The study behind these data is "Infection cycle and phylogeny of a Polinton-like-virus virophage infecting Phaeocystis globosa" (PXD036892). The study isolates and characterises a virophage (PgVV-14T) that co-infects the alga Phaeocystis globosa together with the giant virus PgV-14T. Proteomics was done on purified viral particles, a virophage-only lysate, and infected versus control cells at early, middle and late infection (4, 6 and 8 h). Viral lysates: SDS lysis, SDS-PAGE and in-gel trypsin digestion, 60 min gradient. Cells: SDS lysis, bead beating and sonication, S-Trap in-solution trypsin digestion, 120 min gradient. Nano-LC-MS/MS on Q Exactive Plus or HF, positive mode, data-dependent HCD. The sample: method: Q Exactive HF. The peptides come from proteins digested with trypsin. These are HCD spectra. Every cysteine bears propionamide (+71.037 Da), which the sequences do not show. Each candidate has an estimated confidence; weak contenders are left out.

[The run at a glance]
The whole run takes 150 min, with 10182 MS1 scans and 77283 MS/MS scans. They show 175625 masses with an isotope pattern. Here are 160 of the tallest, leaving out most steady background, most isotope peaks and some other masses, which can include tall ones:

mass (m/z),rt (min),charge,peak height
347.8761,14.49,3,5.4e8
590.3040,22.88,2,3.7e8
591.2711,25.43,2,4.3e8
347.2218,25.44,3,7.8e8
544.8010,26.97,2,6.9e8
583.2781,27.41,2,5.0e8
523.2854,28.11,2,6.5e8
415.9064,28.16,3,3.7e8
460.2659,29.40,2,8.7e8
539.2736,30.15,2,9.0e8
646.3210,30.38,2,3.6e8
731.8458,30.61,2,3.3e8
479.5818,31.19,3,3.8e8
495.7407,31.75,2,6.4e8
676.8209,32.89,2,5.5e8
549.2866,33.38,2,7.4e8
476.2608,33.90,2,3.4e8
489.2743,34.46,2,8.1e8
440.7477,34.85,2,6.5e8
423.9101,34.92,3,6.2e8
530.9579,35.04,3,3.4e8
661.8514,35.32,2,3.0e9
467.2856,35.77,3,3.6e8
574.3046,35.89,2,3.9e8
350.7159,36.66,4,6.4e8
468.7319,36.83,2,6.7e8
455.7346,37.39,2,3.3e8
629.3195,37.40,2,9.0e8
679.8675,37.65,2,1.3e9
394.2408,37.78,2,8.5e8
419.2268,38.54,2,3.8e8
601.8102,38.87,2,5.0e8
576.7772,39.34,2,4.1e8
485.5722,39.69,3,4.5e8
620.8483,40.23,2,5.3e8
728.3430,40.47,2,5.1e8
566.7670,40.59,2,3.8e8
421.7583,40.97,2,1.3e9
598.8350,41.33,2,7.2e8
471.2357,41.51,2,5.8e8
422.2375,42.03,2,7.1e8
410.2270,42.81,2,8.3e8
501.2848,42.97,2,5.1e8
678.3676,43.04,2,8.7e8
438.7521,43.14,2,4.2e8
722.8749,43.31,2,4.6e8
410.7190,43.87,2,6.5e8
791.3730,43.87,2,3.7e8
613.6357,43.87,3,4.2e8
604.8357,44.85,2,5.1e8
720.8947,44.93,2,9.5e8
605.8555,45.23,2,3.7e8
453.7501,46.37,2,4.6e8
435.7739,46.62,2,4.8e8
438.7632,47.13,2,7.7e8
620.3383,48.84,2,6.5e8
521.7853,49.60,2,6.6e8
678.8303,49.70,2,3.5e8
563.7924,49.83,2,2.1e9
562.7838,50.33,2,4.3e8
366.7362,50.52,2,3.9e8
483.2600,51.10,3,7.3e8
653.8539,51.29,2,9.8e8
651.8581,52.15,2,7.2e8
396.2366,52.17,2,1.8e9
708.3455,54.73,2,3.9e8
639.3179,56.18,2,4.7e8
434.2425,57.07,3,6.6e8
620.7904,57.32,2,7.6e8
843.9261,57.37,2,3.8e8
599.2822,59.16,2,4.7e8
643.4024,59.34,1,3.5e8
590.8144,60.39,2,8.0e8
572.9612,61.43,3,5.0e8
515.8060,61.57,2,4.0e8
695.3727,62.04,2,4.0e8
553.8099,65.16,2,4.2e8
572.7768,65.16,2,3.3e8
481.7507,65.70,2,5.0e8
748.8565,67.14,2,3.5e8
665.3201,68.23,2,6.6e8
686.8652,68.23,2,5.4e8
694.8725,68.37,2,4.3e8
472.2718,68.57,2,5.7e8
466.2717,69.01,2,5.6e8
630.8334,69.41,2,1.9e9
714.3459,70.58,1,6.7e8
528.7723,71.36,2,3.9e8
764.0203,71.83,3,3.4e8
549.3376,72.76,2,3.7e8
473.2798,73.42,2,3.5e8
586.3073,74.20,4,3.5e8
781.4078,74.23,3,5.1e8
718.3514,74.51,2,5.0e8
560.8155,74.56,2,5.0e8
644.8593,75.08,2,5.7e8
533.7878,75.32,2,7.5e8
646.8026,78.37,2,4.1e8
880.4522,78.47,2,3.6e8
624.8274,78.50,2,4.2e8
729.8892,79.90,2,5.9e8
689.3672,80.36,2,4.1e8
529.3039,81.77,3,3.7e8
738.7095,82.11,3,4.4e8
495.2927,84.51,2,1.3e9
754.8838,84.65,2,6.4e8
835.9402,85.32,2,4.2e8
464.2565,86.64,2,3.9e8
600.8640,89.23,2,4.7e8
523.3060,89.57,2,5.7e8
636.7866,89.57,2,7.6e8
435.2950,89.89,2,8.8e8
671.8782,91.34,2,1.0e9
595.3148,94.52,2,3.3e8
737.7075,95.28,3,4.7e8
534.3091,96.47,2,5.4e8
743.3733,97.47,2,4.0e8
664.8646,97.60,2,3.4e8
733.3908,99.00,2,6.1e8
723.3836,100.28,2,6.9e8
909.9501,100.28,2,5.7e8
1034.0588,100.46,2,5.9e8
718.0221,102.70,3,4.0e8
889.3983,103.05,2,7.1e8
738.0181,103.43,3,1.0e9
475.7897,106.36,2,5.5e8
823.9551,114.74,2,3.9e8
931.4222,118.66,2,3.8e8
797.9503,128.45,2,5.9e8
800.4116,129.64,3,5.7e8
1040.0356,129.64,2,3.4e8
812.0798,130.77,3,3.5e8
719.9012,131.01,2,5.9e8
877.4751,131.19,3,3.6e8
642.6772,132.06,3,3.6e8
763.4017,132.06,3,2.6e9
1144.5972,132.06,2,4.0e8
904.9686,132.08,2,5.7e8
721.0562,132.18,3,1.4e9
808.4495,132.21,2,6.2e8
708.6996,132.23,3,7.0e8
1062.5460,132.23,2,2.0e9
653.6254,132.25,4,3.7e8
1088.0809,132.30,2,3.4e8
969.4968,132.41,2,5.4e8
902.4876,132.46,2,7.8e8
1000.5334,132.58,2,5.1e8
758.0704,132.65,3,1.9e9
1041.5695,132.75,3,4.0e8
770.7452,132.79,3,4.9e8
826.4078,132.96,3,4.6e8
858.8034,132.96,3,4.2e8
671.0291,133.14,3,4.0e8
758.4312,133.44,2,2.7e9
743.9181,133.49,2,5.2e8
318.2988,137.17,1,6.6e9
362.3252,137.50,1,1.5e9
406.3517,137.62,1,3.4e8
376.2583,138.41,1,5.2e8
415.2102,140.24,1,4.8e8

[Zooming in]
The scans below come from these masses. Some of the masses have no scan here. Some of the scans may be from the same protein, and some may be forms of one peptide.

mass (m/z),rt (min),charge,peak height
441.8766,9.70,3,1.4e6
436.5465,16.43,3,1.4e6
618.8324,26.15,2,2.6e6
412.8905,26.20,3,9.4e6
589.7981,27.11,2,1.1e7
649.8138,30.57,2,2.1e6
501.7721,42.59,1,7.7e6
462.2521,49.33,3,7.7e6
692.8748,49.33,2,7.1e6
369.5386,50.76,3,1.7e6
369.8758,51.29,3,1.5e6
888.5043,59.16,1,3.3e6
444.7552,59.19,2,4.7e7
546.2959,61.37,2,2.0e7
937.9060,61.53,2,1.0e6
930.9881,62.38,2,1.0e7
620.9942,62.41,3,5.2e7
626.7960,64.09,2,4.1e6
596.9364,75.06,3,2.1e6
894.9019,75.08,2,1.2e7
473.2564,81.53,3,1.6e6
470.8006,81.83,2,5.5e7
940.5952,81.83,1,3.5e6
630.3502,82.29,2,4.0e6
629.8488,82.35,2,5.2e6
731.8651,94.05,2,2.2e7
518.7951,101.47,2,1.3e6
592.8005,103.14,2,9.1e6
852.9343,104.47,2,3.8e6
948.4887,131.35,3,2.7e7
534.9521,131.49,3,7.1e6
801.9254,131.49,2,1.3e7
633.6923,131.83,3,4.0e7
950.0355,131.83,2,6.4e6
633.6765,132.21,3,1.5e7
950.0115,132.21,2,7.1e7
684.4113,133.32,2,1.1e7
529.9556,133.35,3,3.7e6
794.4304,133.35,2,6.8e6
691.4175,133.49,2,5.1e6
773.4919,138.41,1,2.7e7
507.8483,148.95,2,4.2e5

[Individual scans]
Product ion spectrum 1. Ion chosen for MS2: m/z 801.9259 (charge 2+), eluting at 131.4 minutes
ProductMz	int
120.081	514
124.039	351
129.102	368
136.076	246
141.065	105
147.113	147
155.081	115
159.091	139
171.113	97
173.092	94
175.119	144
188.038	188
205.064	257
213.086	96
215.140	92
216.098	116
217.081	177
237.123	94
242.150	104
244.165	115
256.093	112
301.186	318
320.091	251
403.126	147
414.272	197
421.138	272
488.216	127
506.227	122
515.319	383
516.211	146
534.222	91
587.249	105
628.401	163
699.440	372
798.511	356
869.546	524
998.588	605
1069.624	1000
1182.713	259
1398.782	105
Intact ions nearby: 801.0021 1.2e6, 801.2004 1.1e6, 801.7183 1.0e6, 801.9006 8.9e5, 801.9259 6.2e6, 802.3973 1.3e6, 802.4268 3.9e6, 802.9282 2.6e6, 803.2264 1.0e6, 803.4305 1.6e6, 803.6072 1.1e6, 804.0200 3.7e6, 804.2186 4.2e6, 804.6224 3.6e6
Interpretation: GM[+15.9949]DTLAEAVAITLGPK (0.99)
Source protein: Chaperonin GroEL, chloroplastic (groEL, R9ZTP7, Phaeocystis globosa)
Peak assignments: 147.113 y1; 244.165 y2; 301.186 y3; 414.272 y4; 515.319 y5; 628.401 y6; 699.440 y7; 798.511 y8; 869.546 y9; 998.588 y10; 1069.624 y11; 1182.713 y12; 1398.782 y14; 205.064 b2; 320.091 b3; 421.138 b4; 534.222 b5; 129.102 y1-H2O; 141.065 b2-CH4SO; 256.093 b3-CH4SO; 403.126 b4-H2O; 516.211 b5-H2O; 587.249 b6-H2O; 506.227 a5; 155.081 internal GP; 171.113 internal AV; 215.140 internal TL; 217.081 internal DT; 242.150 internal AVA

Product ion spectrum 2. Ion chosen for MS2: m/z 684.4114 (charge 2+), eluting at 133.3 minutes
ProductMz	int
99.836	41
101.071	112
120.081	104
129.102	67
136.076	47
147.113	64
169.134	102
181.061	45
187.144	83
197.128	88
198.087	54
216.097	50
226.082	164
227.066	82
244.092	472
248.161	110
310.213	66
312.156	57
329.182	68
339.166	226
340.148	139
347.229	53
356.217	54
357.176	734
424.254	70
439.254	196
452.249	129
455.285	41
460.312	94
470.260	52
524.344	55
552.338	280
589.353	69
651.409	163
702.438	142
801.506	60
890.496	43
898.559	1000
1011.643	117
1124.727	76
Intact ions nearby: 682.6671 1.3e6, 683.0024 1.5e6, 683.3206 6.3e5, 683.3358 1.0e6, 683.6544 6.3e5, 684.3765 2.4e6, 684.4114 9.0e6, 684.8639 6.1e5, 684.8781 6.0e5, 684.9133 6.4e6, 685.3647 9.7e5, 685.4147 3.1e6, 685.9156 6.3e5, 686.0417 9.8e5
Interpretation: QDLLPVLELVTK (0.99)
Source protein: Chaperonin GroEL, chloroplastic (groEL, R9ZTP7, Phaeocystis globosa)
Peak assignments: 147.113 y1; 248.161 y2; 347.229 y3; 460.312 y4; 589.353 y5; 702.438 y6; 801.506 y7; 898.559 y8; 1011.643 y9; 1124.727 y10; 244.092 b2; 357.176 b3; 470.260 b4; 129.102 y1-H2O; 226.082 b2-H2O; 227.066 b2-NH3; 339.166 b3-H2O; 340.148 b3-NH3; 452.249 b4-H2O; 890.496 b8-H2O; 101.071 a1; 216.097 a2; 329.182 a3; 169.134 internal PV-CO; 197.128 internal PV; 310.213 internal LPV; 356.217 internal LEL; 439.254 internal DLLP; 455.285 internal VLEL; 552.338 internal PVLEL; 651.409 internal PVLELV

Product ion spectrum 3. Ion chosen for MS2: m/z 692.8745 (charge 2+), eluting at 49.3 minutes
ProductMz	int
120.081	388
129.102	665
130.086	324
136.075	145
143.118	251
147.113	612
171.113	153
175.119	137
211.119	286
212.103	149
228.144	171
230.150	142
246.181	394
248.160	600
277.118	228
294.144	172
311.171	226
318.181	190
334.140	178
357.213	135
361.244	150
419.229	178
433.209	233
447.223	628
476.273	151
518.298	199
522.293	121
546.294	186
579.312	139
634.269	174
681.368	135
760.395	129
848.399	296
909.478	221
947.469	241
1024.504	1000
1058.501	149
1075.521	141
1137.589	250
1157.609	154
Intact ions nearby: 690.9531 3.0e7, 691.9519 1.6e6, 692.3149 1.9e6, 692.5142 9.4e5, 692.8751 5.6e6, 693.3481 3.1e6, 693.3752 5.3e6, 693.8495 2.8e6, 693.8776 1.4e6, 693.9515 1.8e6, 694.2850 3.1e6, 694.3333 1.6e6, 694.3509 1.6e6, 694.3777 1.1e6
Interpretation: ARPIENIDDITK (0.99)
Source protein: Chaperonin GroEL, chloroplastic (groEL, R9ZTP7, Phaeocystis globosa)
Peak assignments: 147.113 y1; 248.160 y2; 361.244 y3; 476.273 y4; 947.469 y8; 1157.609 y10; 228.144 b2; 681.368 b6; 909.478 b8; 1024.504 b9; 1137.589 b10; 129.102 y1-H2O; 130.086 y1-NH3; 230.150 y2-H2O; 211.119 b2-NH3

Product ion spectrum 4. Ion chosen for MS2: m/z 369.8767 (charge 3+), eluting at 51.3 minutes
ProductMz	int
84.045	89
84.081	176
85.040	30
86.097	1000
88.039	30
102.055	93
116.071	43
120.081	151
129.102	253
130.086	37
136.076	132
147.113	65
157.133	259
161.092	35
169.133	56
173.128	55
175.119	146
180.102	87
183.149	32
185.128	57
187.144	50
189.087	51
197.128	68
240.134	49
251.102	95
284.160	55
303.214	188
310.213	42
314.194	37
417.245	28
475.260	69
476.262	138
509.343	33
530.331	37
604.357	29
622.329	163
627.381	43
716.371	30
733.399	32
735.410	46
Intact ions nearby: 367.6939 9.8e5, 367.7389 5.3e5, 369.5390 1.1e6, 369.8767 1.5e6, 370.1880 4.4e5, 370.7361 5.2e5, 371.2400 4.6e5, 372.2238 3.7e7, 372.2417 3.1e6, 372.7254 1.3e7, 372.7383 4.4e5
Interpretation: LM[+15.9949]IEKPFGR isolated at M+1 (0.35)
Source protein: Glucose-6-phosphate 1-dehydrogenase (PANT1444_LOCUS2282, A0A7S0HDL4, Phaeocystis antarctica), if the peptide is right
Peak assignments: 175.119 y1; 476.262 y4; 604.357 y5; 733.399 y6; 716.371 y6-NH3; 197.128 b2-CH4SO; 310.213 b3-CH4SO; 84.045 immonium E-H2O; 84.081 immonium K-NH3; 86.097 immonium L/I; 102.055 immonium E; 120.081 immonium F

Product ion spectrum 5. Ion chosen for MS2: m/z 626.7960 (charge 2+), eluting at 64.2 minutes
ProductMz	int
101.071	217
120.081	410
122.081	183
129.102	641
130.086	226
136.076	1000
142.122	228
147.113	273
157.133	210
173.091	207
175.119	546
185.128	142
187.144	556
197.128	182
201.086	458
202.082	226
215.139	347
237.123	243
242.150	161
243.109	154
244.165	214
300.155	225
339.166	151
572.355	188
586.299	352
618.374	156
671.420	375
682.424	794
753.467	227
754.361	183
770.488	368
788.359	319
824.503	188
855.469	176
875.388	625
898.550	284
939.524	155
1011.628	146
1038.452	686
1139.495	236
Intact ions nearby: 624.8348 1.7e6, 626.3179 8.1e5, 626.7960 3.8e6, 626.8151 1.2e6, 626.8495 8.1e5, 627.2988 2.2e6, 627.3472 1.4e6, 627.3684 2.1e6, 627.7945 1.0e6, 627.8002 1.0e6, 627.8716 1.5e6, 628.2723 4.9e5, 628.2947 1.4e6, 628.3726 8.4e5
Interpretation: ITYSSDYFTR (0.99)
Source protein: Glutamyl/glutaminyl-tRNA synthetase class Ib catalytic domain-containing protein (PANT1444_LOCUS10270, A0A7S0HP19, Phaeocystis antarctica)
Peak assignments: 175.119 y1; 586.299 y4; 788.359 y6; 875.388 y7; 1038.452 y8; 1139.495 y9; 215.139 b2; 197.128 b2-H2O; 187.144 a2; 120.081 immonium F; 136.076 immonium Y

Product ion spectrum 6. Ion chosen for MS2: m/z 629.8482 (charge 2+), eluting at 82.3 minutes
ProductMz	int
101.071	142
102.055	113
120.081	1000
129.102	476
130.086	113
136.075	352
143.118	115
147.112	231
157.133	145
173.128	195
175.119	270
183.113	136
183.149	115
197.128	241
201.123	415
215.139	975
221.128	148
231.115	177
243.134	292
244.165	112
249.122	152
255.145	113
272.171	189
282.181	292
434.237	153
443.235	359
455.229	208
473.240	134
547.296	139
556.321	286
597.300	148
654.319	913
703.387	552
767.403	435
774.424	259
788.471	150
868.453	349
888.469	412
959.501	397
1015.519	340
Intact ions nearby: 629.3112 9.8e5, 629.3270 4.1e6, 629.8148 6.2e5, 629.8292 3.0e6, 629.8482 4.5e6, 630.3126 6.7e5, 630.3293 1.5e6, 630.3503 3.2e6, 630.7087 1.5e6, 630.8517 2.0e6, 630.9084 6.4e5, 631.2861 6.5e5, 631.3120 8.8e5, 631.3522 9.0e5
Interpretation: LSVANAFIGNPR (0.99)
Source protein: ABC transporter domain-containing protein (PANT1444_LOCUS16550, A0A7S0HVK1, Phaeocystis antarctica)
Peak assignments: 175.119 y1; 272.171 y2; 443.235 y4; 556.321 y5; 774.424 y7; 888.469 y8; 959.501 y9; 201.123 b2; 255.145 y2-NH3; 183.113 b2-H2O; 282.181 b3-H2O; 173.128 a2; 120.081 immonium F
Probably mixed in: EIFTLGYSTAR (2+, m/z 629.33): 243.134 b2; 434.237 y4; 597.300 y5; 654.319 y6; 767.403 y7; 868.453 y8; 1015.519 y9

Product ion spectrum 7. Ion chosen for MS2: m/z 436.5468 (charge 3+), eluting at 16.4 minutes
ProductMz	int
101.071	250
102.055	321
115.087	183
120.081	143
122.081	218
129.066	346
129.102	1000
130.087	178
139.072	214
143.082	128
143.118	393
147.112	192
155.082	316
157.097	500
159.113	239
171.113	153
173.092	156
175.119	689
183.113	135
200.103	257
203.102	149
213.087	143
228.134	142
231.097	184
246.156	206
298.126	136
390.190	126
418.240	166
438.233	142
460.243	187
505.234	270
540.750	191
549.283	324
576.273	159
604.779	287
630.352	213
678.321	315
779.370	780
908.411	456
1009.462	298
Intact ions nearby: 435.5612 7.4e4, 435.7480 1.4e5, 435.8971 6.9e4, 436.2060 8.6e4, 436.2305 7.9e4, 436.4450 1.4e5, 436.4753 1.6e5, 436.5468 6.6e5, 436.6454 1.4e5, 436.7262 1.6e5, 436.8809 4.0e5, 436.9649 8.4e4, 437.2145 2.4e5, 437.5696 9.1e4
Interpretation: VGAATETEMKDR (0.99)
Source protein: Chaperonin GroEL, chloroplastic (groEL, R9ZTP7, Phaeocystis globosa)
Peak assignments: 175.119 y1; 418.240 y3; 549.283 y4; 678.321 y5; 779.370 y6; 390.190 y6^2+; 908.411 y7; 1009.462 y8; 505.234 y8^2+; 540.750 y9^2+; 576.273 y10^2+; 604.779 y11^2+; 157.097 b2; 228.134 b3; 129.102 a2; 101.071 internal GA-CO; 115.087 internal AA-CO; 129.066 internal GA; 143.082 internal AA; 155.082 internal AT-H2O; 173.092 internal AT; 200.103 internal GAA; 203.102 internal TE-CO; 213.087 internal TE-H2O; 231.097 internal TE; 102.055 immonium E

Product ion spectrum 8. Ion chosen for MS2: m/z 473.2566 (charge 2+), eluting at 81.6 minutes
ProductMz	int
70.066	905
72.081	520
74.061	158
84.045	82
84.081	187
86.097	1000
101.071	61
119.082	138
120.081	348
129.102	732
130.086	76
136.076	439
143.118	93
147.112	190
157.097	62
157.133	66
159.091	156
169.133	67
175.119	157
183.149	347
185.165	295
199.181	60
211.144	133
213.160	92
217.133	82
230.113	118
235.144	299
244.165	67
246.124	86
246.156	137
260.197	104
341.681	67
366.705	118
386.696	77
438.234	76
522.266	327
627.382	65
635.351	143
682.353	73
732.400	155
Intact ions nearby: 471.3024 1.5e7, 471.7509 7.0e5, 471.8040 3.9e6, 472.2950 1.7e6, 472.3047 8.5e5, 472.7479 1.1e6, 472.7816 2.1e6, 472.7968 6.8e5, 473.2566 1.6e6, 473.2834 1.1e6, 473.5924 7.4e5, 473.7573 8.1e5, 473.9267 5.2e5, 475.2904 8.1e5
Interpretation: unassigned

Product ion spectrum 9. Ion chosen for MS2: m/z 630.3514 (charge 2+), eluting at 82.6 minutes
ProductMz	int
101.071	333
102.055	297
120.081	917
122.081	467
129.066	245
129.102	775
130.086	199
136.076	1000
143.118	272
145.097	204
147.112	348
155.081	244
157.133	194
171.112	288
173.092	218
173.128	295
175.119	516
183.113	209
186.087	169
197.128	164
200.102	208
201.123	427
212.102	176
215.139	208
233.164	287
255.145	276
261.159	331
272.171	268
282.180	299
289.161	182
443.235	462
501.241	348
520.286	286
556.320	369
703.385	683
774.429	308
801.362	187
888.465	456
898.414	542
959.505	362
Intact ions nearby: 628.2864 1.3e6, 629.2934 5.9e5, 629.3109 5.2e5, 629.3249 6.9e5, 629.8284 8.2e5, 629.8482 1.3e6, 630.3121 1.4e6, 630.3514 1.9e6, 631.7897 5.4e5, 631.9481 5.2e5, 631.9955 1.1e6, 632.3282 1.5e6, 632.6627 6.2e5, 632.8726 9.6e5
Interpretation: LSVANAFIGNPR isolated at M+1 (0.99)
Source protein: ABC transporter domain-containing protein (PANT1444_LOCUS16550, A0A7S0HVK1, Phaeocystis antarctica)
Peak assignments: 175.119 y1; 272.171 y2; 443.235 y4; 774.429 y7; 888.465 y8; 959.505 y9; 201.123 b2; 703.385 b7; 255.145 y2-NH3; 183.113 b2-H2O; 282.180 b3-H2O; 173.128 a2; 143.118 internal VA-CO; 171.112 internal VA; 186.087 internal AN; 212.102 internal NP; 233.164 internal FI-CO; 261.159 internal FI; 120.081 immonium F

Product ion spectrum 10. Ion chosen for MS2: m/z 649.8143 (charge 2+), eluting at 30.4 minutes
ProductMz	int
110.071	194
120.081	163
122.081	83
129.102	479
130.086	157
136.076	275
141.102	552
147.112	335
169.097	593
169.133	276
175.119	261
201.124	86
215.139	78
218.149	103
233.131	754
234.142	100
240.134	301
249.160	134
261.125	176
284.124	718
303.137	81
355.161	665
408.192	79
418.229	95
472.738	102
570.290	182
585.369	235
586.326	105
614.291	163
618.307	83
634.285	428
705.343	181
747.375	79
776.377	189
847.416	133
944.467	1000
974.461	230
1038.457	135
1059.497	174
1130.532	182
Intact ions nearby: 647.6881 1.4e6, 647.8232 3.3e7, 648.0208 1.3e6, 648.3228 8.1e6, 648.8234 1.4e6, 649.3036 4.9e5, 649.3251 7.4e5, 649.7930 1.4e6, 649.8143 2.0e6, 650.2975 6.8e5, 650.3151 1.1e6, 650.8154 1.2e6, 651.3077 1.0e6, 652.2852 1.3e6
Interpretation: unassigned

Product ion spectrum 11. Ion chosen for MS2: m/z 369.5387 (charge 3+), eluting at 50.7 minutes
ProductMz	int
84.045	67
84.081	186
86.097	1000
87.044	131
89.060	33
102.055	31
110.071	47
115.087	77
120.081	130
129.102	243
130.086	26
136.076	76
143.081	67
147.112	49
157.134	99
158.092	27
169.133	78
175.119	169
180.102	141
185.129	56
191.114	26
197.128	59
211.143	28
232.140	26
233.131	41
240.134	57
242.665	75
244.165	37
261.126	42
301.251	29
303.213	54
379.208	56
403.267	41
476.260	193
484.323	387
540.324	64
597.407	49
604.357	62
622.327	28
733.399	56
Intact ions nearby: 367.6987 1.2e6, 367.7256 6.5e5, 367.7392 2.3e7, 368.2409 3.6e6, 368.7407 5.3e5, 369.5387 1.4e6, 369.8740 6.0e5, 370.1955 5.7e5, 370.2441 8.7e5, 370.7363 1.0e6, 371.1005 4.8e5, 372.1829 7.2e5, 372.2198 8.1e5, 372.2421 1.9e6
Interpretation: LM[+15.9949]IEKPFGR (0.99)
Source protein: Glucose-6-phosphate 1-dehydrogenase (PANT1444_LOCUS2282, A0A7S0HDL4, Phaeocystis antarctica)
Peak assignments: 175.119 y1; 232.140 y2; 379.208 y3; 476.260 y4; 604.357 y5; 733.399 y6; 261.126 b2; 158.092 y1-NH3; 197.128 b2-CH4SO; 233.131 a2; 84.045 immonium E-H2O; 84.081 immonium K-NH3; 86.097 immonium L/I; 102.055 immonium E; 120.081 immonium F

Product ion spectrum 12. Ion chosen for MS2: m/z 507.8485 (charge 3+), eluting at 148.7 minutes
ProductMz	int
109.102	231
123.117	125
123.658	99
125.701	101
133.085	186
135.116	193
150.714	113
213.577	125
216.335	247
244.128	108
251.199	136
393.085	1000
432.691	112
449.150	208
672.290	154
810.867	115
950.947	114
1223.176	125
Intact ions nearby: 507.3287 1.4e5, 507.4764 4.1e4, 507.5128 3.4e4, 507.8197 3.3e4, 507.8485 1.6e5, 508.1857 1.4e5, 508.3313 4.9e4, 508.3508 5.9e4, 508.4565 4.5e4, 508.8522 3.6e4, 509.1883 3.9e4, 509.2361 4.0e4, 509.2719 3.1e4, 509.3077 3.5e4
Interpretation: unidentified

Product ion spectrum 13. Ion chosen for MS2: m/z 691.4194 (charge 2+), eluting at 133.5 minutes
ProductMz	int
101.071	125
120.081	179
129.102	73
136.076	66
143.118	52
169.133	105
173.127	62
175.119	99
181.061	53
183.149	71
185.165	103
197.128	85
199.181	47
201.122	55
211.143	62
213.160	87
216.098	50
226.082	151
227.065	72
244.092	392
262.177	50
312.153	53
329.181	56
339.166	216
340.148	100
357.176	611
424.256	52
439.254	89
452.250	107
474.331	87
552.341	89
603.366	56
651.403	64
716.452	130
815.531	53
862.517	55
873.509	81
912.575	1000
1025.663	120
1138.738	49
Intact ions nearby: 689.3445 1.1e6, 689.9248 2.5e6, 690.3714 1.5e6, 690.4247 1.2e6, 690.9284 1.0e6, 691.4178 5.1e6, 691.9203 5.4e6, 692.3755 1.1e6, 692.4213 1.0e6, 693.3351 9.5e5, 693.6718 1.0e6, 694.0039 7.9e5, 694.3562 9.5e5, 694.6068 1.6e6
Interpretation: unassigned

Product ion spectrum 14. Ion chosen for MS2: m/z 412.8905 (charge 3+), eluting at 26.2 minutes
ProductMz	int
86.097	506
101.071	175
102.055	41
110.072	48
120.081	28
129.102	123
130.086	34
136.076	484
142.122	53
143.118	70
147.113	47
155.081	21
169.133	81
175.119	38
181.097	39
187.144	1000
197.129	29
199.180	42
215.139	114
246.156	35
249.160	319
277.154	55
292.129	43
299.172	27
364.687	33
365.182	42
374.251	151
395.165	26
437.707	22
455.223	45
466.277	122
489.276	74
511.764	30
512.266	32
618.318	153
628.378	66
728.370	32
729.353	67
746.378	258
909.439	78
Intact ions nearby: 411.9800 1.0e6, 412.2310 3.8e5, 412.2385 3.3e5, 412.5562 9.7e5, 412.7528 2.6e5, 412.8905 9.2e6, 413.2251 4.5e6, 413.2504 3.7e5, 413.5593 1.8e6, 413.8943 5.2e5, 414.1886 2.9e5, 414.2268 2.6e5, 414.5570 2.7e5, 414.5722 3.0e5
Interpretation: TILYQEDARK (0.99)
Source protein: Chaperonin GroEL, chloroplastic (groEL, R9ZTP7, Phaeocystis globosa)
Peak assignments: 147.113 y1; 374.251 y3; 489.276 y4; 618.318 y5; 746.378 y6; 909.439 y7; 455.223 y7^2+; 511.764 y8^2+; 215.139 b2; 129.102 y1-H2O; 130.086 y1-NH3; 728.370 y6-H2O; 729.353 y6-NH3; 364.687 y6-H2O^2+; 365.182 y6-NH3^2+; 197.129 b2-H2O; 187.144 a2; 249.160 internal LY-CO; 277.154 internal LY; 292.129 internal YQ; 86.097 immonium L/I; 101.071 immonium Q; 102.055 immonium E; 136.076 immonium Y; 512.266 y8^2+ 13C

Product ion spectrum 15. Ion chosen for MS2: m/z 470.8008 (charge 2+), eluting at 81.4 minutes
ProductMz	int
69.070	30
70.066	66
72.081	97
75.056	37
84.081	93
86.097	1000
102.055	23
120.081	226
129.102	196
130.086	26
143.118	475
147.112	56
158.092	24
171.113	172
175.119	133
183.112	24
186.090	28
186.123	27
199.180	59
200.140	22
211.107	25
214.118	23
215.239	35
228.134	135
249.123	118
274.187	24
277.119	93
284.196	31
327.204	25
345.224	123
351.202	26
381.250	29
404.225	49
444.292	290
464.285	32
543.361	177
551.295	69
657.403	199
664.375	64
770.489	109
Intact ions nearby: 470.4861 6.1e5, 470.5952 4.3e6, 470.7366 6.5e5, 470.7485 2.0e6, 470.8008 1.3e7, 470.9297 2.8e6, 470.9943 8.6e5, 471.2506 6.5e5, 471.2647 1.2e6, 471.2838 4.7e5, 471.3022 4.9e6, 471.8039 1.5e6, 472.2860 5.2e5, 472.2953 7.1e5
Interpretation: GILNVVAVR (0.99)
Source protein: Chaperonin GroEL, chloroplastic (groEL, R9ZTP7, Phaeocystis globosa)
Peak assignments: 175.119 y1; 274.187 y2; 345.224 y3; 444.292 y4; 543.361 y5; 657.403 y6; 770.489 y7; 171.113 b2; 284.196 b3; 158.092 y1-NH3; 143.118 a2; 186.123 internal NV-CO; 200.140 internal LN-CO; 214.118 internal NV; 228.134 internal LN; 327.204 internal LNV; 72.081 immonium V; 86.097 immonium L/I

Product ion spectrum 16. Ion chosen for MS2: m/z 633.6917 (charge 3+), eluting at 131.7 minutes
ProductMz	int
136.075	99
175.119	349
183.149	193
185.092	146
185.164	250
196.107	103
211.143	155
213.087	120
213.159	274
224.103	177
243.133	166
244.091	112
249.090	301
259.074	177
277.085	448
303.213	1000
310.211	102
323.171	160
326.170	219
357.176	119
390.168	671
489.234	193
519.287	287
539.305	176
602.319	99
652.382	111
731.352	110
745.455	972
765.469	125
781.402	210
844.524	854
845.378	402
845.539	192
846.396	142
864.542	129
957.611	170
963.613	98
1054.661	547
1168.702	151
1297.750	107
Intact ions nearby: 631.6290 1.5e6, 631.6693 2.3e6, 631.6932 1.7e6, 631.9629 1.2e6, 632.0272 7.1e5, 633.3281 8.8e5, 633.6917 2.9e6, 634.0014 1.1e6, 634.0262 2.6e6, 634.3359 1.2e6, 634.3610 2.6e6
Interpretation: M[+15.9949]EIVLENPLVLITDKR (0.99)
Source protein: Chaperonin GroEL, chloroplastic (groEL, R9ZTP7, Phaeocystis globosa)
Peak assignments: 175.119 y1; 303.213 y2; 519.287 y4; 745.455 y6; 844.524 y7; 957.611 y8; 1054.661 y9; 1168.702 y10; 1297.750 y11; 277.085 b2; 390.168 b3; 489.234 b4; 602.319 b5; 213.087 b2-CH4SO; 259.074 b2-H2O; 326.170 b3-CH4SO; 781.402 b7-CH4SO; 249.090 a2; 183.149 internal PL-CO; 185.164 internal IV-CO; 211.143 internal PL; 213.159 internal IV; 243.133 internal EI; 244.091 internal EN; 310.211 internal PLV; 357.176 internal LEN

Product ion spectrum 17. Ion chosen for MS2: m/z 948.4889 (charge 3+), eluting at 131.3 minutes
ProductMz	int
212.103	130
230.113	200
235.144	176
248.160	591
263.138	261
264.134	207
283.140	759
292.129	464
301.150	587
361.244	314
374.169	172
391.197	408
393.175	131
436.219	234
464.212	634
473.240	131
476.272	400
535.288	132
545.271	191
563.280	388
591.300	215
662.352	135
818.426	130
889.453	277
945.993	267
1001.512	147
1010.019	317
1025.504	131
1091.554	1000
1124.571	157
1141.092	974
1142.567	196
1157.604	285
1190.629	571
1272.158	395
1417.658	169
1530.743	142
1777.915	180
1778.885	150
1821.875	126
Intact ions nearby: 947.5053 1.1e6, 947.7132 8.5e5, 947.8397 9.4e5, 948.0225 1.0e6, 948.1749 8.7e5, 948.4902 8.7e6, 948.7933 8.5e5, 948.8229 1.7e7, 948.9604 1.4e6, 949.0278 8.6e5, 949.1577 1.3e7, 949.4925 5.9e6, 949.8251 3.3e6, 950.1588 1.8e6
Against scan 3, the neutral mass is about 1458.71 Da heavier. Shared peaks include that scan's y2, y3, y4 and y10.
Interpretation: ATQYVVYQITEYARPIENIDDITK (0.99)
Source protein: Chaperonin GroEL, chloroplastic (groEL, R9ZTP7, Phaeocystis globosa)
Peak assignments: 248.160 y2; 361.244 y3; 476.272 y4; 591.300 y5; 818.426 y7; 1157.604 y10; 1777.915 y15; 889.453 y15^2+; 945.993 y16^2+; 1010.019 y17^2+; 1091.554 y18^2+; 1141.092 y19^2+; 1190.629 y20^2+; 1272.158 y21^2+; 301.150 b3; 464.212 b4; 563.280 b5; 662.352 b6; 1530.743 b13; 1001.512 y17-NH3^2+; 283.140 b3-H2O; 545.271 b5-H2O; 436.219 a4; 535.288 a5; 212.103 internal TQ-H2O; 230.113 internal TQ; 235.144 internal YV-CO; 263.138 internal YV; 264.134 internal QY-CO; 292.129 internal QY; 391.197 internal QYV; 393.175 internal TQY

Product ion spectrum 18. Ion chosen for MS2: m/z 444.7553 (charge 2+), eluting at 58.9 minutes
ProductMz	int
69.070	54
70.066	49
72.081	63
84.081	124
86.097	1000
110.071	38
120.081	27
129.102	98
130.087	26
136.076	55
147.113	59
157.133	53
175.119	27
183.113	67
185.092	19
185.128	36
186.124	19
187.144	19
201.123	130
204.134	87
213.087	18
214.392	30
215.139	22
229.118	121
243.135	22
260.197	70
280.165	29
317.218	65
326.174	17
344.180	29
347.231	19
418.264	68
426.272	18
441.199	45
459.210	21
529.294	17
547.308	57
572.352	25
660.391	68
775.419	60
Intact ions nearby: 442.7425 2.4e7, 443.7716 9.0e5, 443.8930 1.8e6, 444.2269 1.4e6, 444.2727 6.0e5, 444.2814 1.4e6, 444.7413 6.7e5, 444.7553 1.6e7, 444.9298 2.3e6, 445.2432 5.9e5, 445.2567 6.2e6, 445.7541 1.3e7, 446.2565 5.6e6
Interpretation: IDIETLGK (0.99)
Source protein: Chaperonin GroEL, chloroplastic (groEL, R9ZTP7, Phaeocystis globosa)
Peak assignments: 147.113 y1; 204.134 y2; 317.218 y3; 418.264 y4; 547.308 y5; 660.391 y6; 775.419 y7; 229.118 b2; 129.102 y1-H2O; 130.087 y1-NH3; 186.124 y2-H2O; 529.294 y5-H2O; 201.123 a2; 187.144 internal TL-CO; 215.139 internal TL; 243.135 internal IE; 326.174 internal IET-H2O; 344.180 internal IET; 459.210 internal DIET; 84.081 immonium K-NH3; 86.097 immonium L/I

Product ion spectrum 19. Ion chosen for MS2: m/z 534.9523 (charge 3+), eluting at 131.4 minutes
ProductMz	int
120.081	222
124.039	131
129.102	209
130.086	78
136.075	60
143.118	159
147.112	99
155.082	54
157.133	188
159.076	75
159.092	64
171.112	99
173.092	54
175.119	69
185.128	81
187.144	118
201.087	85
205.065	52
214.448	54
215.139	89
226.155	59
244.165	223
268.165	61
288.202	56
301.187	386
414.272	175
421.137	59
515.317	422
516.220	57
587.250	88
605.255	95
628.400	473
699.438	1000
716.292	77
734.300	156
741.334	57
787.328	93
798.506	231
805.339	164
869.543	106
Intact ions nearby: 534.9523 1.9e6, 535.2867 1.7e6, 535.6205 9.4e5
The same neutral mass as scan 1, in a different charge state and at about the same time. The peaks in common include that scan's y2, y3, y4, y5, y6, y7, y8 and y9.
Interpretation: GM[+15.9949]DTLAEAVAITLGPK (0.99)
Source protein: Chaperonin GroEL, chloroplastic (groEL, R9ZTP7, Phaeocystis globosa)
Peak assignments: 147.112 y1; 244.165 y2; 301.187 y3; 414.272 y4; 515.317 y5; 628.400 y6; 699.438 y7; 798.506 y8; 869.543 y9; 205.065 b2; 421.137 b4; 605.255 b6; 734.300 b7; 805.339 b8; 129.102 y1-H2O; 130.086 y1-NH3; 226.155 y2-H2O; 587.250 b6-H2O; 716.292 b7-H2O; 787.328 b8-H2O; 143.118 internal AV-CO; 155.082 internal GP; 157.133 internal LA-CO; 171.112 internal AV; 173.092 internal AE-CO; 185.128 internal LA; 187.144 internal TL-CO; 201.087 internal AE; 215.139 internal TL; 268.165 internal LGP

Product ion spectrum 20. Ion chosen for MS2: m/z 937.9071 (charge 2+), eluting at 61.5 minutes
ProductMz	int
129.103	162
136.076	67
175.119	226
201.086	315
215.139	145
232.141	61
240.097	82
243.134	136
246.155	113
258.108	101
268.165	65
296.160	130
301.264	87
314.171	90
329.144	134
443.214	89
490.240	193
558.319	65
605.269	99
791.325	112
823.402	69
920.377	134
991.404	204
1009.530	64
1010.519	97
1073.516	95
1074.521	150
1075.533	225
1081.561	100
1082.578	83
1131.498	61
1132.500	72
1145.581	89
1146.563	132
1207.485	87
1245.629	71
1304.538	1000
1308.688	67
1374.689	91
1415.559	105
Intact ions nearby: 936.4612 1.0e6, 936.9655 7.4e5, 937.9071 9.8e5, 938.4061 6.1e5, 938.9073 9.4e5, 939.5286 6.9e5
Interpretation: unidentified

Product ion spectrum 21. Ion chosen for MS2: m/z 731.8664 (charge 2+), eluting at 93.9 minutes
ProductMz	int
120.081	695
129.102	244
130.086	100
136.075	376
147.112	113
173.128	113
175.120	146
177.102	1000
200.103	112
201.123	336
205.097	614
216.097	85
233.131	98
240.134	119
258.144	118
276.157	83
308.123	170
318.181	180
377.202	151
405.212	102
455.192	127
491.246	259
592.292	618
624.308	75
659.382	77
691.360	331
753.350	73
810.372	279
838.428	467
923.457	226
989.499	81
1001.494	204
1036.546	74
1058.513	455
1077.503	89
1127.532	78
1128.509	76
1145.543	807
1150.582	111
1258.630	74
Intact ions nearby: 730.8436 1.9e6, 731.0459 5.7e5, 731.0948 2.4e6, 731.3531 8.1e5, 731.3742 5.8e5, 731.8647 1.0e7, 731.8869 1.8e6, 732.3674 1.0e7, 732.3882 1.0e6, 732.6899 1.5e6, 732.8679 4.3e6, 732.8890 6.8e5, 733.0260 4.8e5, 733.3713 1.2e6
Interpretation: GFISGYFVTNTEK (0.99)
Source protein: Chaperonin GroEL, chloroplastic (groEL, R9ZTP7, Phaeocystis globosa)
Peak assignments: 147.112 y1; 276.157 y2; 377.202 y3; 491.246 y4; 592.292 y5; 691.360 y6; 838.428 y7; 1001.494 y8; 1058.513 y9; 1145.543 y10; 1258.630 y11; 205.097 b2; 318.181 b3; 405.212 b4; 129.102 y1-H2O; 130.086 y1-NH3; 258.144 y2-H2O; 1127.532 y10-H2O; 1128.509 y10-NH3; 177.102 a2; 173.128 internal IS-CO; 201.123 internal IS; 216.097 internal TN; 308.123 internal SGY; 455.192 internal SGYF; 120.081 immonium F; 136.075 immonium Y

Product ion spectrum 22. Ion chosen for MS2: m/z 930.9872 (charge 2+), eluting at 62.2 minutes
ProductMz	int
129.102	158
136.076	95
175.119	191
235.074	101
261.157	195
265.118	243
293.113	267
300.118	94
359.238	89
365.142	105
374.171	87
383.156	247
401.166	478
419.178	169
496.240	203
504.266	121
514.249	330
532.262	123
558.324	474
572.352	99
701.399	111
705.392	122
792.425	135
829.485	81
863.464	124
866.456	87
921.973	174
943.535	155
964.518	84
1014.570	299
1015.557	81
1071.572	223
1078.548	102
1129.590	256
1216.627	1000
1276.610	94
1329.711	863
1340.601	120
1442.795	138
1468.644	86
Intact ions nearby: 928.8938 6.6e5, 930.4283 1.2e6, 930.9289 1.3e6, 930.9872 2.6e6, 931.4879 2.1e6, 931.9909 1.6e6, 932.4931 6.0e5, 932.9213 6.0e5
Interpretation: ESTTIISDANKENVLAR (0.99)
Source protein: Chaperonin GroEL, chloroplastic (groEL, R9ZTP7, Phaeocystis globosa)
Peak assignments: 175.119 y1; 359.238 y3; 572.352 y5; 701.399 y6; 829.485 y7; 943.535 y8; 1014.570 y9; 1129.590 y10; 1216.627 y11; 1329.711 y12; 1442.795 y13; 866.456 y16^2+; 419.178 b4; 532.262 b5; 300.118 b3-H2O; 401.166 b4-H2O; 514.249 b5-H2O; 504.266 a5; 921.973 p-H2O^2+

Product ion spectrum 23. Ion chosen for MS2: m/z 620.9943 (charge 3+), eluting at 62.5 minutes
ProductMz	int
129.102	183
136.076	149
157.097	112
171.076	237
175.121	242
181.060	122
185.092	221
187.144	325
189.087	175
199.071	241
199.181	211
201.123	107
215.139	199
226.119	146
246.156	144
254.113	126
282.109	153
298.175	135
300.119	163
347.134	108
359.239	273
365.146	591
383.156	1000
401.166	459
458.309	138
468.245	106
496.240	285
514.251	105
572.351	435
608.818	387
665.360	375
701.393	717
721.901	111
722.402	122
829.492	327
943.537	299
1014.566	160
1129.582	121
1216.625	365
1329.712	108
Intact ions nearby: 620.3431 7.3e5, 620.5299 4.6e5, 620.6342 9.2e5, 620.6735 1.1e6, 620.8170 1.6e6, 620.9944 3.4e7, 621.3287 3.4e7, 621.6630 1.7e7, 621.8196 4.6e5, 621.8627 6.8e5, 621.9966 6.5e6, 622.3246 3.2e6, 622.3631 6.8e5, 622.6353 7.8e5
The same neutral mass as scan 22, at another charge and at about the same time. The peaks in common include that scan's y5, y6, y7, y8, y9, y10, y11 and y12.
Interpretation: ESTTIISDANKENVLAR (0.99)
Source protein: Chaperonin GroEL, chloroplastic (groEL, R9ZTP7, Phaeocystis globosa)
Peak assignments: 175.121 y1; 246.156 y2; 359.239 y3; 458.309 y4; 572.351 y5; 701.393 y6; 829.492 y7; 943.537 y8; 1014.566 y9; 1129.582 y10; 1216.625 y11; 608.818 y11^2+; 1329.712 y12; 665.360 y12^2+; 721.901 y13^2+; 199.071 b2-H2O; 300.119 b3-H2O; 401.166 b4-H2O; 514.251 b5-H2O; 189.087 a2; 187.144 internal TI-CO; 201.123 internal IS; 215.139 internal TI; 722.402 y13^2+ 13C

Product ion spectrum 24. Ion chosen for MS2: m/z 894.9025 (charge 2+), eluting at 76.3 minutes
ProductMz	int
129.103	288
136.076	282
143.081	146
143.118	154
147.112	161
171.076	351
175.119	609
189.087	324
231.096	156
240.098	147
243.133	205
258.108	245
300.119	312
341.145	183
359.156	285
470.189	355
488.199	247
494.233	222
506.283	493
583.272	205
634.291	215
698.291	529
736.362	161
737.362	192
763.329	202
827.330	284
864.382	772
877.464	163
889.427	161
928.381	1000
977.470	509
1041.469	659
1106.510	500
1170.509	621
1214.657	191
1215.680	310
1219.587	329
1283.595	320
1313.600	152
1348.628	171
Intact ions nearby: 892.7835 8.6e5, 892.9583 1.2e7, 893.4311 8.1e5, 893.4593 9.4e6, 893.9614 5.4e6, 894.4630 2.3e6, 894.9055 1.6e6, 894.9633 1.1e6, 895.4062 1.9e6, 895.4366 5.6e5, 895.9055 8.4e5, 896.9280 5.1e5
Interpretation: STSTELEITEGM[+15.9949]GFDR (0.99)
Source protein: Chaperonin GroEL, chloroplastic (groEL, R9ZTP7, Phaeocystis globosa)
Peak assignments: 175.119 y1; 494.233 y4; 698.291 y6; 827.330 y7; 928.381 y8; 1041.469 y9; 1170.509 y10; 1283.595 y11; 189.087 b2; 634.291 y6-CH4SO; 864.382 y8-CH4SO; 977.470 y9-CH4SO; 1106.510 y10-CH4SO; 1219.587 y11-CH4SO; 1348.628 y12-CH4SO; 171.076 b2-H2O; 258.108 b3-H2O; 359.156 b4-H2O; 488.199 b5-H2O; 231.096 internal TE; 243.133 internal EL

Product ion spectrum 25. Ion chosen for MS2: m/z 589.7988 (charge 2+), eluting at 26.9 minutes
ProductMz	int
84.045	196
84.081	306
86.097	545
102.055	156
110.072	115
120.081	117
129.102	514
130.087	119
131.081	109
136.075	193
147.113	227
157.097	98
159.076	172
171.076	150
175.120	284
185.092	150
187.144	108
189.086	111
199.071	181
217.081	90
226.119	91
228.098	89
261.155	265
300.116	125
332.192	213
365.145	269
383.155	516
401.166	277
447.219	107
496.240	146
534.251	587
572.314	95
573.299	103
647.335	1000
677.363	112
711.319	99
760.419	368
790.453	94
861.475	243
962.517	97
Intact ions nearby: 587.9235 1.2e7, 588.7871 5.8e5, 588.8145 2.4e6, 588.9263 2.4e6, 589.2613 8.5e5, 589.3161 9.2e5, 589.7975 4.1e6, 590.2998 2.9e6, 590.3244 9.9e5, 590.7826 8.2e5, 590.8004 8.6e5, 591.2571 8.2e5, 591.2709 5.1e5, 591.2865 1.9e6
Against scan 22, this peptide measures about 682.38 Da lighter. Shifted by that mass: that scan's y7 to 147.113 (y1 here), y8 to 261.155 (y2 here), y9 to 332.192 (y3 here), y10 to 447.219 (y4 here), y11 to 534.251 (y5 here).
Interpretation: ESTTIISDANK (0.99)
Source protein: Chaperonin GroEL, chloroplastic (groEL, R9ZTP7, Phaeocystis globosa)
Peak assignments: 147.113 y1; 261.155 y2; 332.192 y3; 447.219 y4; 534.251 y5; 647.335 y6; 760.419 y7; 861.475 y8; 962.517 y9; 217.081 b2; 129.102 y1-H2O; 130.087 y1-NH3; 199.071 b2-H2O; 300.116 b3-H2O; 401.166 b4-H2O; 102.055 a1; 189.086 a2; 84.045 immonium E-H2O; 84.081 immonium K-NH3; 86.097 immonium L/I

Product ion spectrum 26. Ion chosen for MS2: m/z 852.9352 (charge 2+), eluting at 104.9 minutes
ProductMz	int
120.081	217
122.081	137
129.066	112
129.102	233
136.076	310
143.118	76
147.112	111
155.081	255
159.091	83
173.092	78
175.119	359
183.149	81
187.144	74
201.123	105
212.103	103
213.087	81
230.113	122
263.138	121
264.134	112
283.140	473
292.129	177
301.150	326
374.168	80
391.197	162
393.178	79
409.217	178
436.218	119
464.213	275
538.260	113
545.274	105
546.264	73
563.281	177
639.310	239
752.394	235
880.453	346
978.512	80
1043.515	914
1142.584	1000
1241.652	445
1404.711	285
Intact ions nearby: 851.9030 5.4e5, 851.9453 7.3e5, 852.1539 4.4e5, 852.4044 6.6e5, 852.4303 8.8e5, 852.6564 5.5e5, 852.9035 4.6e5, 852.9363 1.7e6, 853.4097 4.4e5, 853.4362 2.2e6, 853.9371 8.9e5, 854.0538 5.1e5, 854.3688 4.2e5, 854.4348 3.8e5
Against scan 17, the neutral mass is about 1138.59 Da lighter. Shared peaks include scan 17's b3, b4 and b5.
Interpretation: ATQYVVYQITEYAR (0.99)
Source protein: Chaperonin GroEL, chloroplastic (groEL, R9ZTP7, Phaeocystis globosa)
Peak assignments: 175.119 y1; 409.217 y3; 538.260 y4; 639.310 y5; 752.394 y6; 880.453 y7; 1043.515 y8; 1142.584 y9; 1241.652 y10; 1404.711 y11; 173.092 b2; 301.150 b3; 464.213 b4; 563.281 b5; 155.081 b2-H2O; 283.140 b3-H2O; 545.274 b5-H2O; 436.218 a4; 212.103 internal TQ-H2O; 230.113 internal TQ; 263.138 internal YV; 264.134 internal QY-CO; 292.129 internal QY; 391.197 internal QYV; 393.178 internal TQY; 136.076 immonium Y

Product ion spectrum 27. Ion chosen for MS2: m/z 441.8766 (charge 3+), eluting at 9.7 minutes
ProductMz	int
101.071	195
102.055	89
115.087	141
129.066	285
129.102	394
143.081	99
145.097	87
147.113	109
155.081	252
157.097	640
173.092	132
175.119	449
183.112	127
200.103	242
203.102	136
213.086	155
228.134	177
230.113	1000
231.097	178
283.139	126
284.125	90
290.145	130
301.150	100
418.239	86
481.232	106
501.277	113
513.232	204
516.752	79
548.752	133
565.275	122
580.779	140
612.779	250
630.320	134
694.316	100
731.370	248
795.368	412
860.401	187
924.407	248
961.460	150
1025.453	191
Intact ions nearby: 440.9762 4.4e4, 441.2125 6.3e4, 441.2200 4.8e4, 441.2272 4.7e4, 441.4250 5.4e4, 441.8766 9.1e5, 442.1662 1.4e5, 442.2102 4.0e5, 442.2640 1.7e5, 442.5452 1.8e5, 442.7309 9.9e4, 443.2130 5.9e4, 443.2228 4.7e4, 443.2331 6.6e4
Relative to scan 7, this peptide measures about 15.99 Da heavier. Recurring here: that scan's b2, b3, y1 and y3. Moved by the same mass: that scan's y4 to 565.275, y5 to 694.316, y6 to 795.368, y7 to 924.407, y8 to 1025.453.
Interpretation: VGAATETEM[+15.9949]KDR (0.99)
Source protein: Chaperonin GroEL, chloroplastic (groEL, R9ZTP7, Phaeocystis globosa)
Peak assignments: 175.119 y1; 290.145 y2; 418.239 y3; 565.275 y4; 283.139 y4^2+; 694.316 y5; 795.368 y6; 924.407 y7; 1025.453 y8; 513.232 y8^2+; 548.752 y9^2+; 612.779 y11^2+; 157.097 b2; 228.134 b3; 501.277 y4-CH4SO; 630.320 y5-CH4SO; 731.370 y6-CH4SO; 961.460 y8-CH4SO; 481.232 y8-CH4SO^2+; 516.752 y9-CH4SO^2+; 580.779 y11-CH4SO^2+; 129.102 a2; 101.071 internal GA-CO; 115.087 internal AA-CO; 129.066 internal GA; 143.081 internal AA; 145.097 internal AT-CO; 155.081 internal AT-H2O; 173.092 internal AT; 200.103 internal GAA; 203.102 internal TE-CO; 213.086 internal TE-H2O; 231.097 internal TE; 301.150 internal GAAT; 102.055 immonium E

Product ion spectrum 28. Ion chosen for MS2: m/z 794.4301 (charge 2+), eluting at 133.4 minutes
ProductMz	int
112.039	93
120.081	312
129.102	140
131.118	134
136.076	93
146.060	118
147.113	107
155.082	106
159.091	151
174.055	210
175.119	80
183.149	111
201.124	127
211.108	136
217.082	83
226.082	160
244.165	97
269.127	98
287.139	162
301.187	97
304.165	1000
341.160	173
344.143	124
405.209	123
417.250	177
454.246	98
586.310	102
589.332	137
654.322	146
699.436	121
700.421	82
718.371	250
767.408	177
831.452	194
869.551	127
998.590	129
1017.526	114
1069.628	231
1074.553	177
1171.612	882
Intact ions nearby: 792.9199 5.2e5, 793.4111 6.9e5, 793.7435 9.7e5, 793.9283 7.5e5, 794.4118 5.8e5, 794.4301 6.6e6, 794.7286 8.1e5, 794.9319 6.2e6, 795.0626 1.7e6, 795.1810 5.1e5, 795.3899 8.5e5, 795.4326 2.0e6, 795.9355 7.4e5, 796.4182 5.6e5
Interpretation: GMDTLAEAVAITLGPK isolated at M+1 (0.90)
Source protein: Chaperonin GroEL, chloroplastic (groEL, R9ZTP7, Phaeocystis globosa)
Peak assignments: 147.113 y1; 244.165 y2; 301.187 y3; 699.436 y7; 869.551 y9; 998.590 y10; 1069.628 y11; 129.102 y1-H2O

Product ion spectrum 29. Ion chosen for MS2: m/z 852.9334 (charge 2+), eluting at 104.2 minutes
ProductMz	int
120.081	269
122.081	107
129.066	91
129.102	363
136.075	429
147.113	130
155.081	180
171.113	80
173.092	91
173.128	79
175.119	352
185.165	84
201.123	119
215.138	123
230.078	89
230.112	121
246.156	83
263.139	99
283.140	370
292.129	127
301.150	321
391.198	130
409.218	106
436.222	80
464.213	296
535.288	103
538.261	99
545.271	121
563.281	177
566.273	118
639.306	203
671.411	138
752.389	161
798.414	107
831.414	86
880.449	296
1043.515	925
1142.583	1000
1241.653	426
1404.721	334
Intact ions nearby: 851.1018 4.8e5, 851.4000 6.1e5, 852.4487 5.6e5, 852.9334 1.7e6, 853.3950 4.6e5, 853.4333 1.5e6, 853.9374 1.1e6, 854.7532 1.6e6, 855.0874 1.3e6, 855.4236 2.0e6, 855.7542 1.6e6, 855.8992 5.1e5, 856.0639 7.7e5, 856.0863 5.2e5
Same precursor as scan 26. Shared peaks include that scan's y4, y5, y6, y7, y8, y9, y10 and y11.
Interpretation: ATQYVVYQITEYAR (0.99)
Source protein: Chaperonin GroEL, chloroplastic (groEL, R9ZTP7, Phaeocystis globosa)
Peak assignments: 175.119 y1; 246.156 y2; 409.218 y3; 538.261 y4; 639.306 y5; 752.389 y6; 880.449 y7; 1043.515 y8; 1142.583 y9; 1241.653 y10; 1404.721 y11; 173.092 b2; 301.150 b3; 464.213 b4; 563.281 b5; 155.081 b2-H2O; 283.140 b3-H2O; 545.271 b5-H2O; 535.288 a5; 215.138 internal IT; 230.112 internal TQ; 263.139 internal YV; 292.129 internal QY; 391.198 internal QYV; 136.075 immonium Y

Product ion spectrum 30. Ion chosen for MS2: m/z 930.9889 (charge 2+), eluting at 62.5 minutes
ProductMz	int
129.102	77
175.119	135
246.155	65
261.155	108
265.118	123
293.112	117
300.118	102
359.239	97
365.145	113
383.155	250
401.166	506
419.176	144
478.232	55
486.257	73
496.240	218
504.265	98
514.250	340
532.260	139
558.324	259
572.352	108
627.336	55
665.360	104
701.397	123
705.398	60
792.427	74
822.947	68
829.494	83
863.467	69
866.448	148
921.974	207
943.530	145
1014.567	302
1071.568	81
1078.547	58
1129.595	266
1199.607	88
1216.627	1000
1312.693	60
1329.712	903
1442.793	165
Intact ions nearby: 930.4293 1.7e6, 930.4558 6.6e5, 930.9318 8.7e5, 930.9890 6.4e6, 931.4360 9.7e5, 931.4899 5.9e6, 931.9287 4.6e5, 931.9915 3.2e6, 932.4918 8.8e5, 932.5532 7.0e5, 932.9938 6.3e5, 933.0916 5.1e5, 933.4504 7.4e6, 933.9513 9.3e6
The same neutral mass as scan 23, at another charge and at about the same time. Shared peaks include that scan's y6, y7, y8, y9, y10, y11, y12 and y12^2+.
Interpretation: ESTTIISDANKENVLAR (0.99)
Source protein: Chaperonin GroEL, chloroplastic (groEL, R9ZTP7, Phaeocystis globosa)
Peak assignments: 175.119 y1; 246.155 y2; 359.239 y3; 572.352 y5; 701.397 y6; 829.494 y7; 943.530 y8; 1014.567 y9; 1129.595 y10; 1216.627 y11; 1329.712 y12; 665.360 y12^2+; 1442.793 y13; 822.947 y15^2+; 419.176 b4; 532.260 b5; 1199.607 y11-NH3; 1312.693 y12-NH3; 300.118 b3-H2O; 401.166 b4-H2O; 514.250 b5-H2O; 627.336 b6-H2O; 504.265 a5; 921.974 p-H2O^2+

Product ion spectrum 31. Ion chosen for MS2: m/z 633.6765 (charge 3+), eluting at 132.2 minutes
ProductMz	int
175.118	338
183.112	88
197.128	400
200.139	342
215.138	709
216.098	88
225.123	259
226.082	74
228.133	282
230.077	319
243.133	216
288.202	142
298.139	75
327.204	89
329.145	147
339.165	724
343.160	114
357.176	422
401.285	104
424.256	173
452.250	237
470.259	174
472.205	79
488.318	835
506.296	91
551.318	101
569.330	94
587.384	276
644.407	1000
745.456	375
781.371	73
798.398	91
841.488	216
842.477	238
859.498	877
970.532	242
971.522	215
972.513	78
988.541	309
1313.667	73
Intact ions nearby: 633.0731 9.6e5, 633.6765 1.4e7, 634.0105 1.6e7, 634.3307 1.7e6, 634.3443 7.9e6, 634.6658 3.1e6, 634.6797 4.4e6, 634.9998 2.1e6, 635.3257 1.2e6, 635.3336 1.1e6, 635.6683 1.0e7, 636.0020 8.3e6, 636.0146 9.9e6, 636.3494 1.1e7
Interpretation: EINLVDNLENTGVSLIR (0.99)
Source protein: Chaperonin GroEL, chloroplastic (groEL, R9ZTP7, Phaeocystis globosa)
Peak assignments: 175.118 y1; 288.202 y2; 401.285 y3; 488.318 y4; 587.384 y5; 644.407 y6; 745.456 y7; 859.498 y8; 988.541 y9; 551.318 y10^2+; 243.133 b2; 357.176 b3; 470.259 b4; 569.330 b5; 798.398 b7; 841.488 y8-H2O; 842.477 y8-NH3; 970.532 y9-H2O; 971.522 y9-NH3; 1313.667 y12-NH3; 225.123 b2-H2O; 339.165 b3-H2O; 452.250 b4-H2O; 781.371 b7-NH3; 215.138 a2; 200.139 internal IN-CO; 216.098 internal NT; 228.133 internal IN; 230.077 internal DN; 327.204 internal NLV; 329.145 internal VDN; 343.160 internal DNL; 472.205 internal DNLE

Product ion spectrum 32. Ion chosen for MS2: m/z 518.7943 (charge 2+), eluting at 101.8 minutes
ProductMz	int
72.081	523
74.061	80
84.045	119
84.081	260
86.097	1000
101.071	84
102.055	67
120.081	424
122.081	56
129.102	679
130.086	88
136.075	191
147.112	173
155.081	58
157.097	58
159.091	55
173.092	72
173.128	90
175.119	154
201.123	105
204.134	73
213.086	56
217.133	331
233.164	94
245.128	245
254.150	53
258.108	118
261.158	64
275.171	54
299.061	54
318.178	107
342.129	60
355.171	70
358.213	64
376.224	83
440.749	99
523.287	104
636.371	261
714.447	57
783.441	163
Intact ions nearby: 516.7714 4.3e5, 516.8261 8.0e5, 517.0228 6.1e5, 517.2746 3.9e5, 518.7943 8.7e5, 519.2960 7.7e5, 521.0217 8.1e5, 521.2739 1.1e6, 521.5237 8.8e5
Interpretation: GVPFLFTAGK (0.99)
Source protein: Glucose-6-phosphate 1-dehydrogenase (PANT1444_LOCUS2282, A0A7S0HDL4, Phaeocystis antarctica)
Peak assignments: 147.112 y1; 204.134 y2; 275.171 y3; 523.287 y5; 636.371 y6; 783.441 y7; 440.749 y8^2+; 157.097 b2; 254.150 b3; 130.086 y1-NH3; 358.213 y4-H2O; 129.102 a2; 155.081 internal TA-H2O; 173.092 internal TA; 217.133 internal PF-CO; 233.164 internal FL-CO; 245.128 internal PF; 261.158 internal FL; 72.081 immonium V; 74.061 immonium T; 84.081 immonium K-NH3; 86.097 immonium L/I; 120.081 immonium F

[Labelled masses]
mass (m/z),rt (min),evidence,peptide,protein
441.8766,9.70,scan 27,VGAATETEM[+15.9949]KDR,groEL
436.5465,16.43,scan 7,VGAATETEMKDR,groEL
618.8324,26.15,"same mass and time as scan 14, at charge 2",TILYQEDARK,groEL
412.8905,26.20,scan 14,TILYQEDARK,groEL
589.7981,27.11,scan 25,ESTTIISDANK,groEL
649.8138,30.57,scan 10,unlabelled,-
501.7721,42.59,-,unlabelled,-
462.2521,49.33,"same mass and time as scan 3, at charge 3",ARPIENIDDITK,groEL
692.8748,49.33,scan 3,ARPIENIDDITK,groEL
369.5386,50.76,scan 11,LM[+15.9949]IEKPFGR,Glucose-6-phosphate 1-dehydrogenase (A0A7S0HDL4)
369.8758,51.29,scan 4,LM[+15.9949]IEKPFGR isolated at M+1 (only a guess),"Glucose-6-phosphate 1-dehydrogenase (A0A7S0HDL4), if the peptide is right"
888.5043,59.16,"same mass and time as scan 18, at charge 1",IDIETLGK,groEL
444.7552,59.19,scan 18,IDIETLGK,groEL
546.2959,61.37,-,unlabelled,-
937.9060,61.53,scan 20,unlabelled,-
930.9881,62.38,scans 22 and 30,ESTTIISDANKENVLAR,groEL
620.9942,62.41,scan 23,ESTTIISDANKENVLAR,groEL
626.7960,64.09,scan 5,ITYSSDYFTR,Glutamyl/glutaminyl-tRNA synthetase class Ib catalytic domain-containing protein (A0A7S0HP19)
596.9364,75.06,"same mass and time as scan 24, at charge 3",STSTELEITEGM[+15.9949]GFDR,groEL
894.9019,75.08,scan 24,STSTELEITEGM[+15.9949]GFDR,groEL
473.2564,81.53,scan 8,unlabelled,-
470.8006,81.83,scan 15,GILNVVAVR,groEL
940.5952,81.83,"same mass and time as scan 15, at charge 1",GILNVVAVR,groEL
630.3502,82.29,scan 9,LSVANAFIGNPR isolated at M+1,ABC transporter domain-containing protein (A0A7S0HVK1)
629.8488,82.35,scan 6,LSVANAFIGNPR,ABC transporter domain-containing protein (A0A7S0HVK1)
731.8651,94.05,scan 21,GFISGYFVTNTEK,groEL
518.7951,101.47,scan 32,GVPFLFTAGK,Glucose-6-phosphate 1-dehydrogenase (A0A7S0HDL4)
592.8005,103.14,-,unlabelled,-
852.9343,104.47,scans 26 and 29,ATQYVVYQITEYAR,groEL
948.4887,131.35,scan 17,ATQYVVYQITEYARPIENIDDITK,groEL
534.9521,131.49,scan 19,GM[+15.9949]DTLAEAVAITLGPK,groEL
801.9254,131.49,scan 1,GM[+15.9949]DTLAEAVAITLGPK,groEL
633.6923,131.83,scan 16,M[+15.9949]EIVLENPLVLITDKR,groEL
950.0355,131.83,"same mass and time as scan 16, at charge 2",M[+15.9949]EIVLENPLVLITDKR,groEL
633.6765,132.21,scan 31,EINLVDNLENTGVSLIR,groEL
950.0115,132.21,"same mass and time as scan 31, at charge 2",EINLVDNLENTGVSLIR,groEL
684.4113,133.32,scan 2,QDLLPVLELVTK,groEL
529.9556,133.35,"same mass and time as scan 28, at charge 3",GMDTLAEAVAITLGPK isolated at M+1,groEL
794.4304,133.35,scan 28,GMDTLAEAVAITLGPK isolated at M+1,groEL
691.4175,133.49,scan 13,unlabelled,-
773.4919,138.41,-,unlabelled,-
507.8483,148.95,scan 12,unlabelled,-

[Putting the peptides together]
- Scans 1, 2, 3, 7, 14, 15, 16, 17, 18, 19, 21, 22, 23, 24, 25, 26, 27, 28, 29, 30 and 31: 15 peptides of Chaperonin GroEL, chloroplastic (groEL, R9ZTP7, Phaeocystis globosa). These scans cover residues 5-14, 19-34, 59-75, 123-146, 182-226, 232-243, 270-278, 313-320, 329-345 and 381-392 of its 533 residues.
- Scans 11 and 32: 2 peptides of Glucose-6-phosphate 1-dehydrogenase (PANT1444_LOCUS2282, A0A7S0HDL4, Phaeocystis antarctica). These scans cover residues 250-258 and 431-440 of its 681 residues. Scan 4 may belong here too.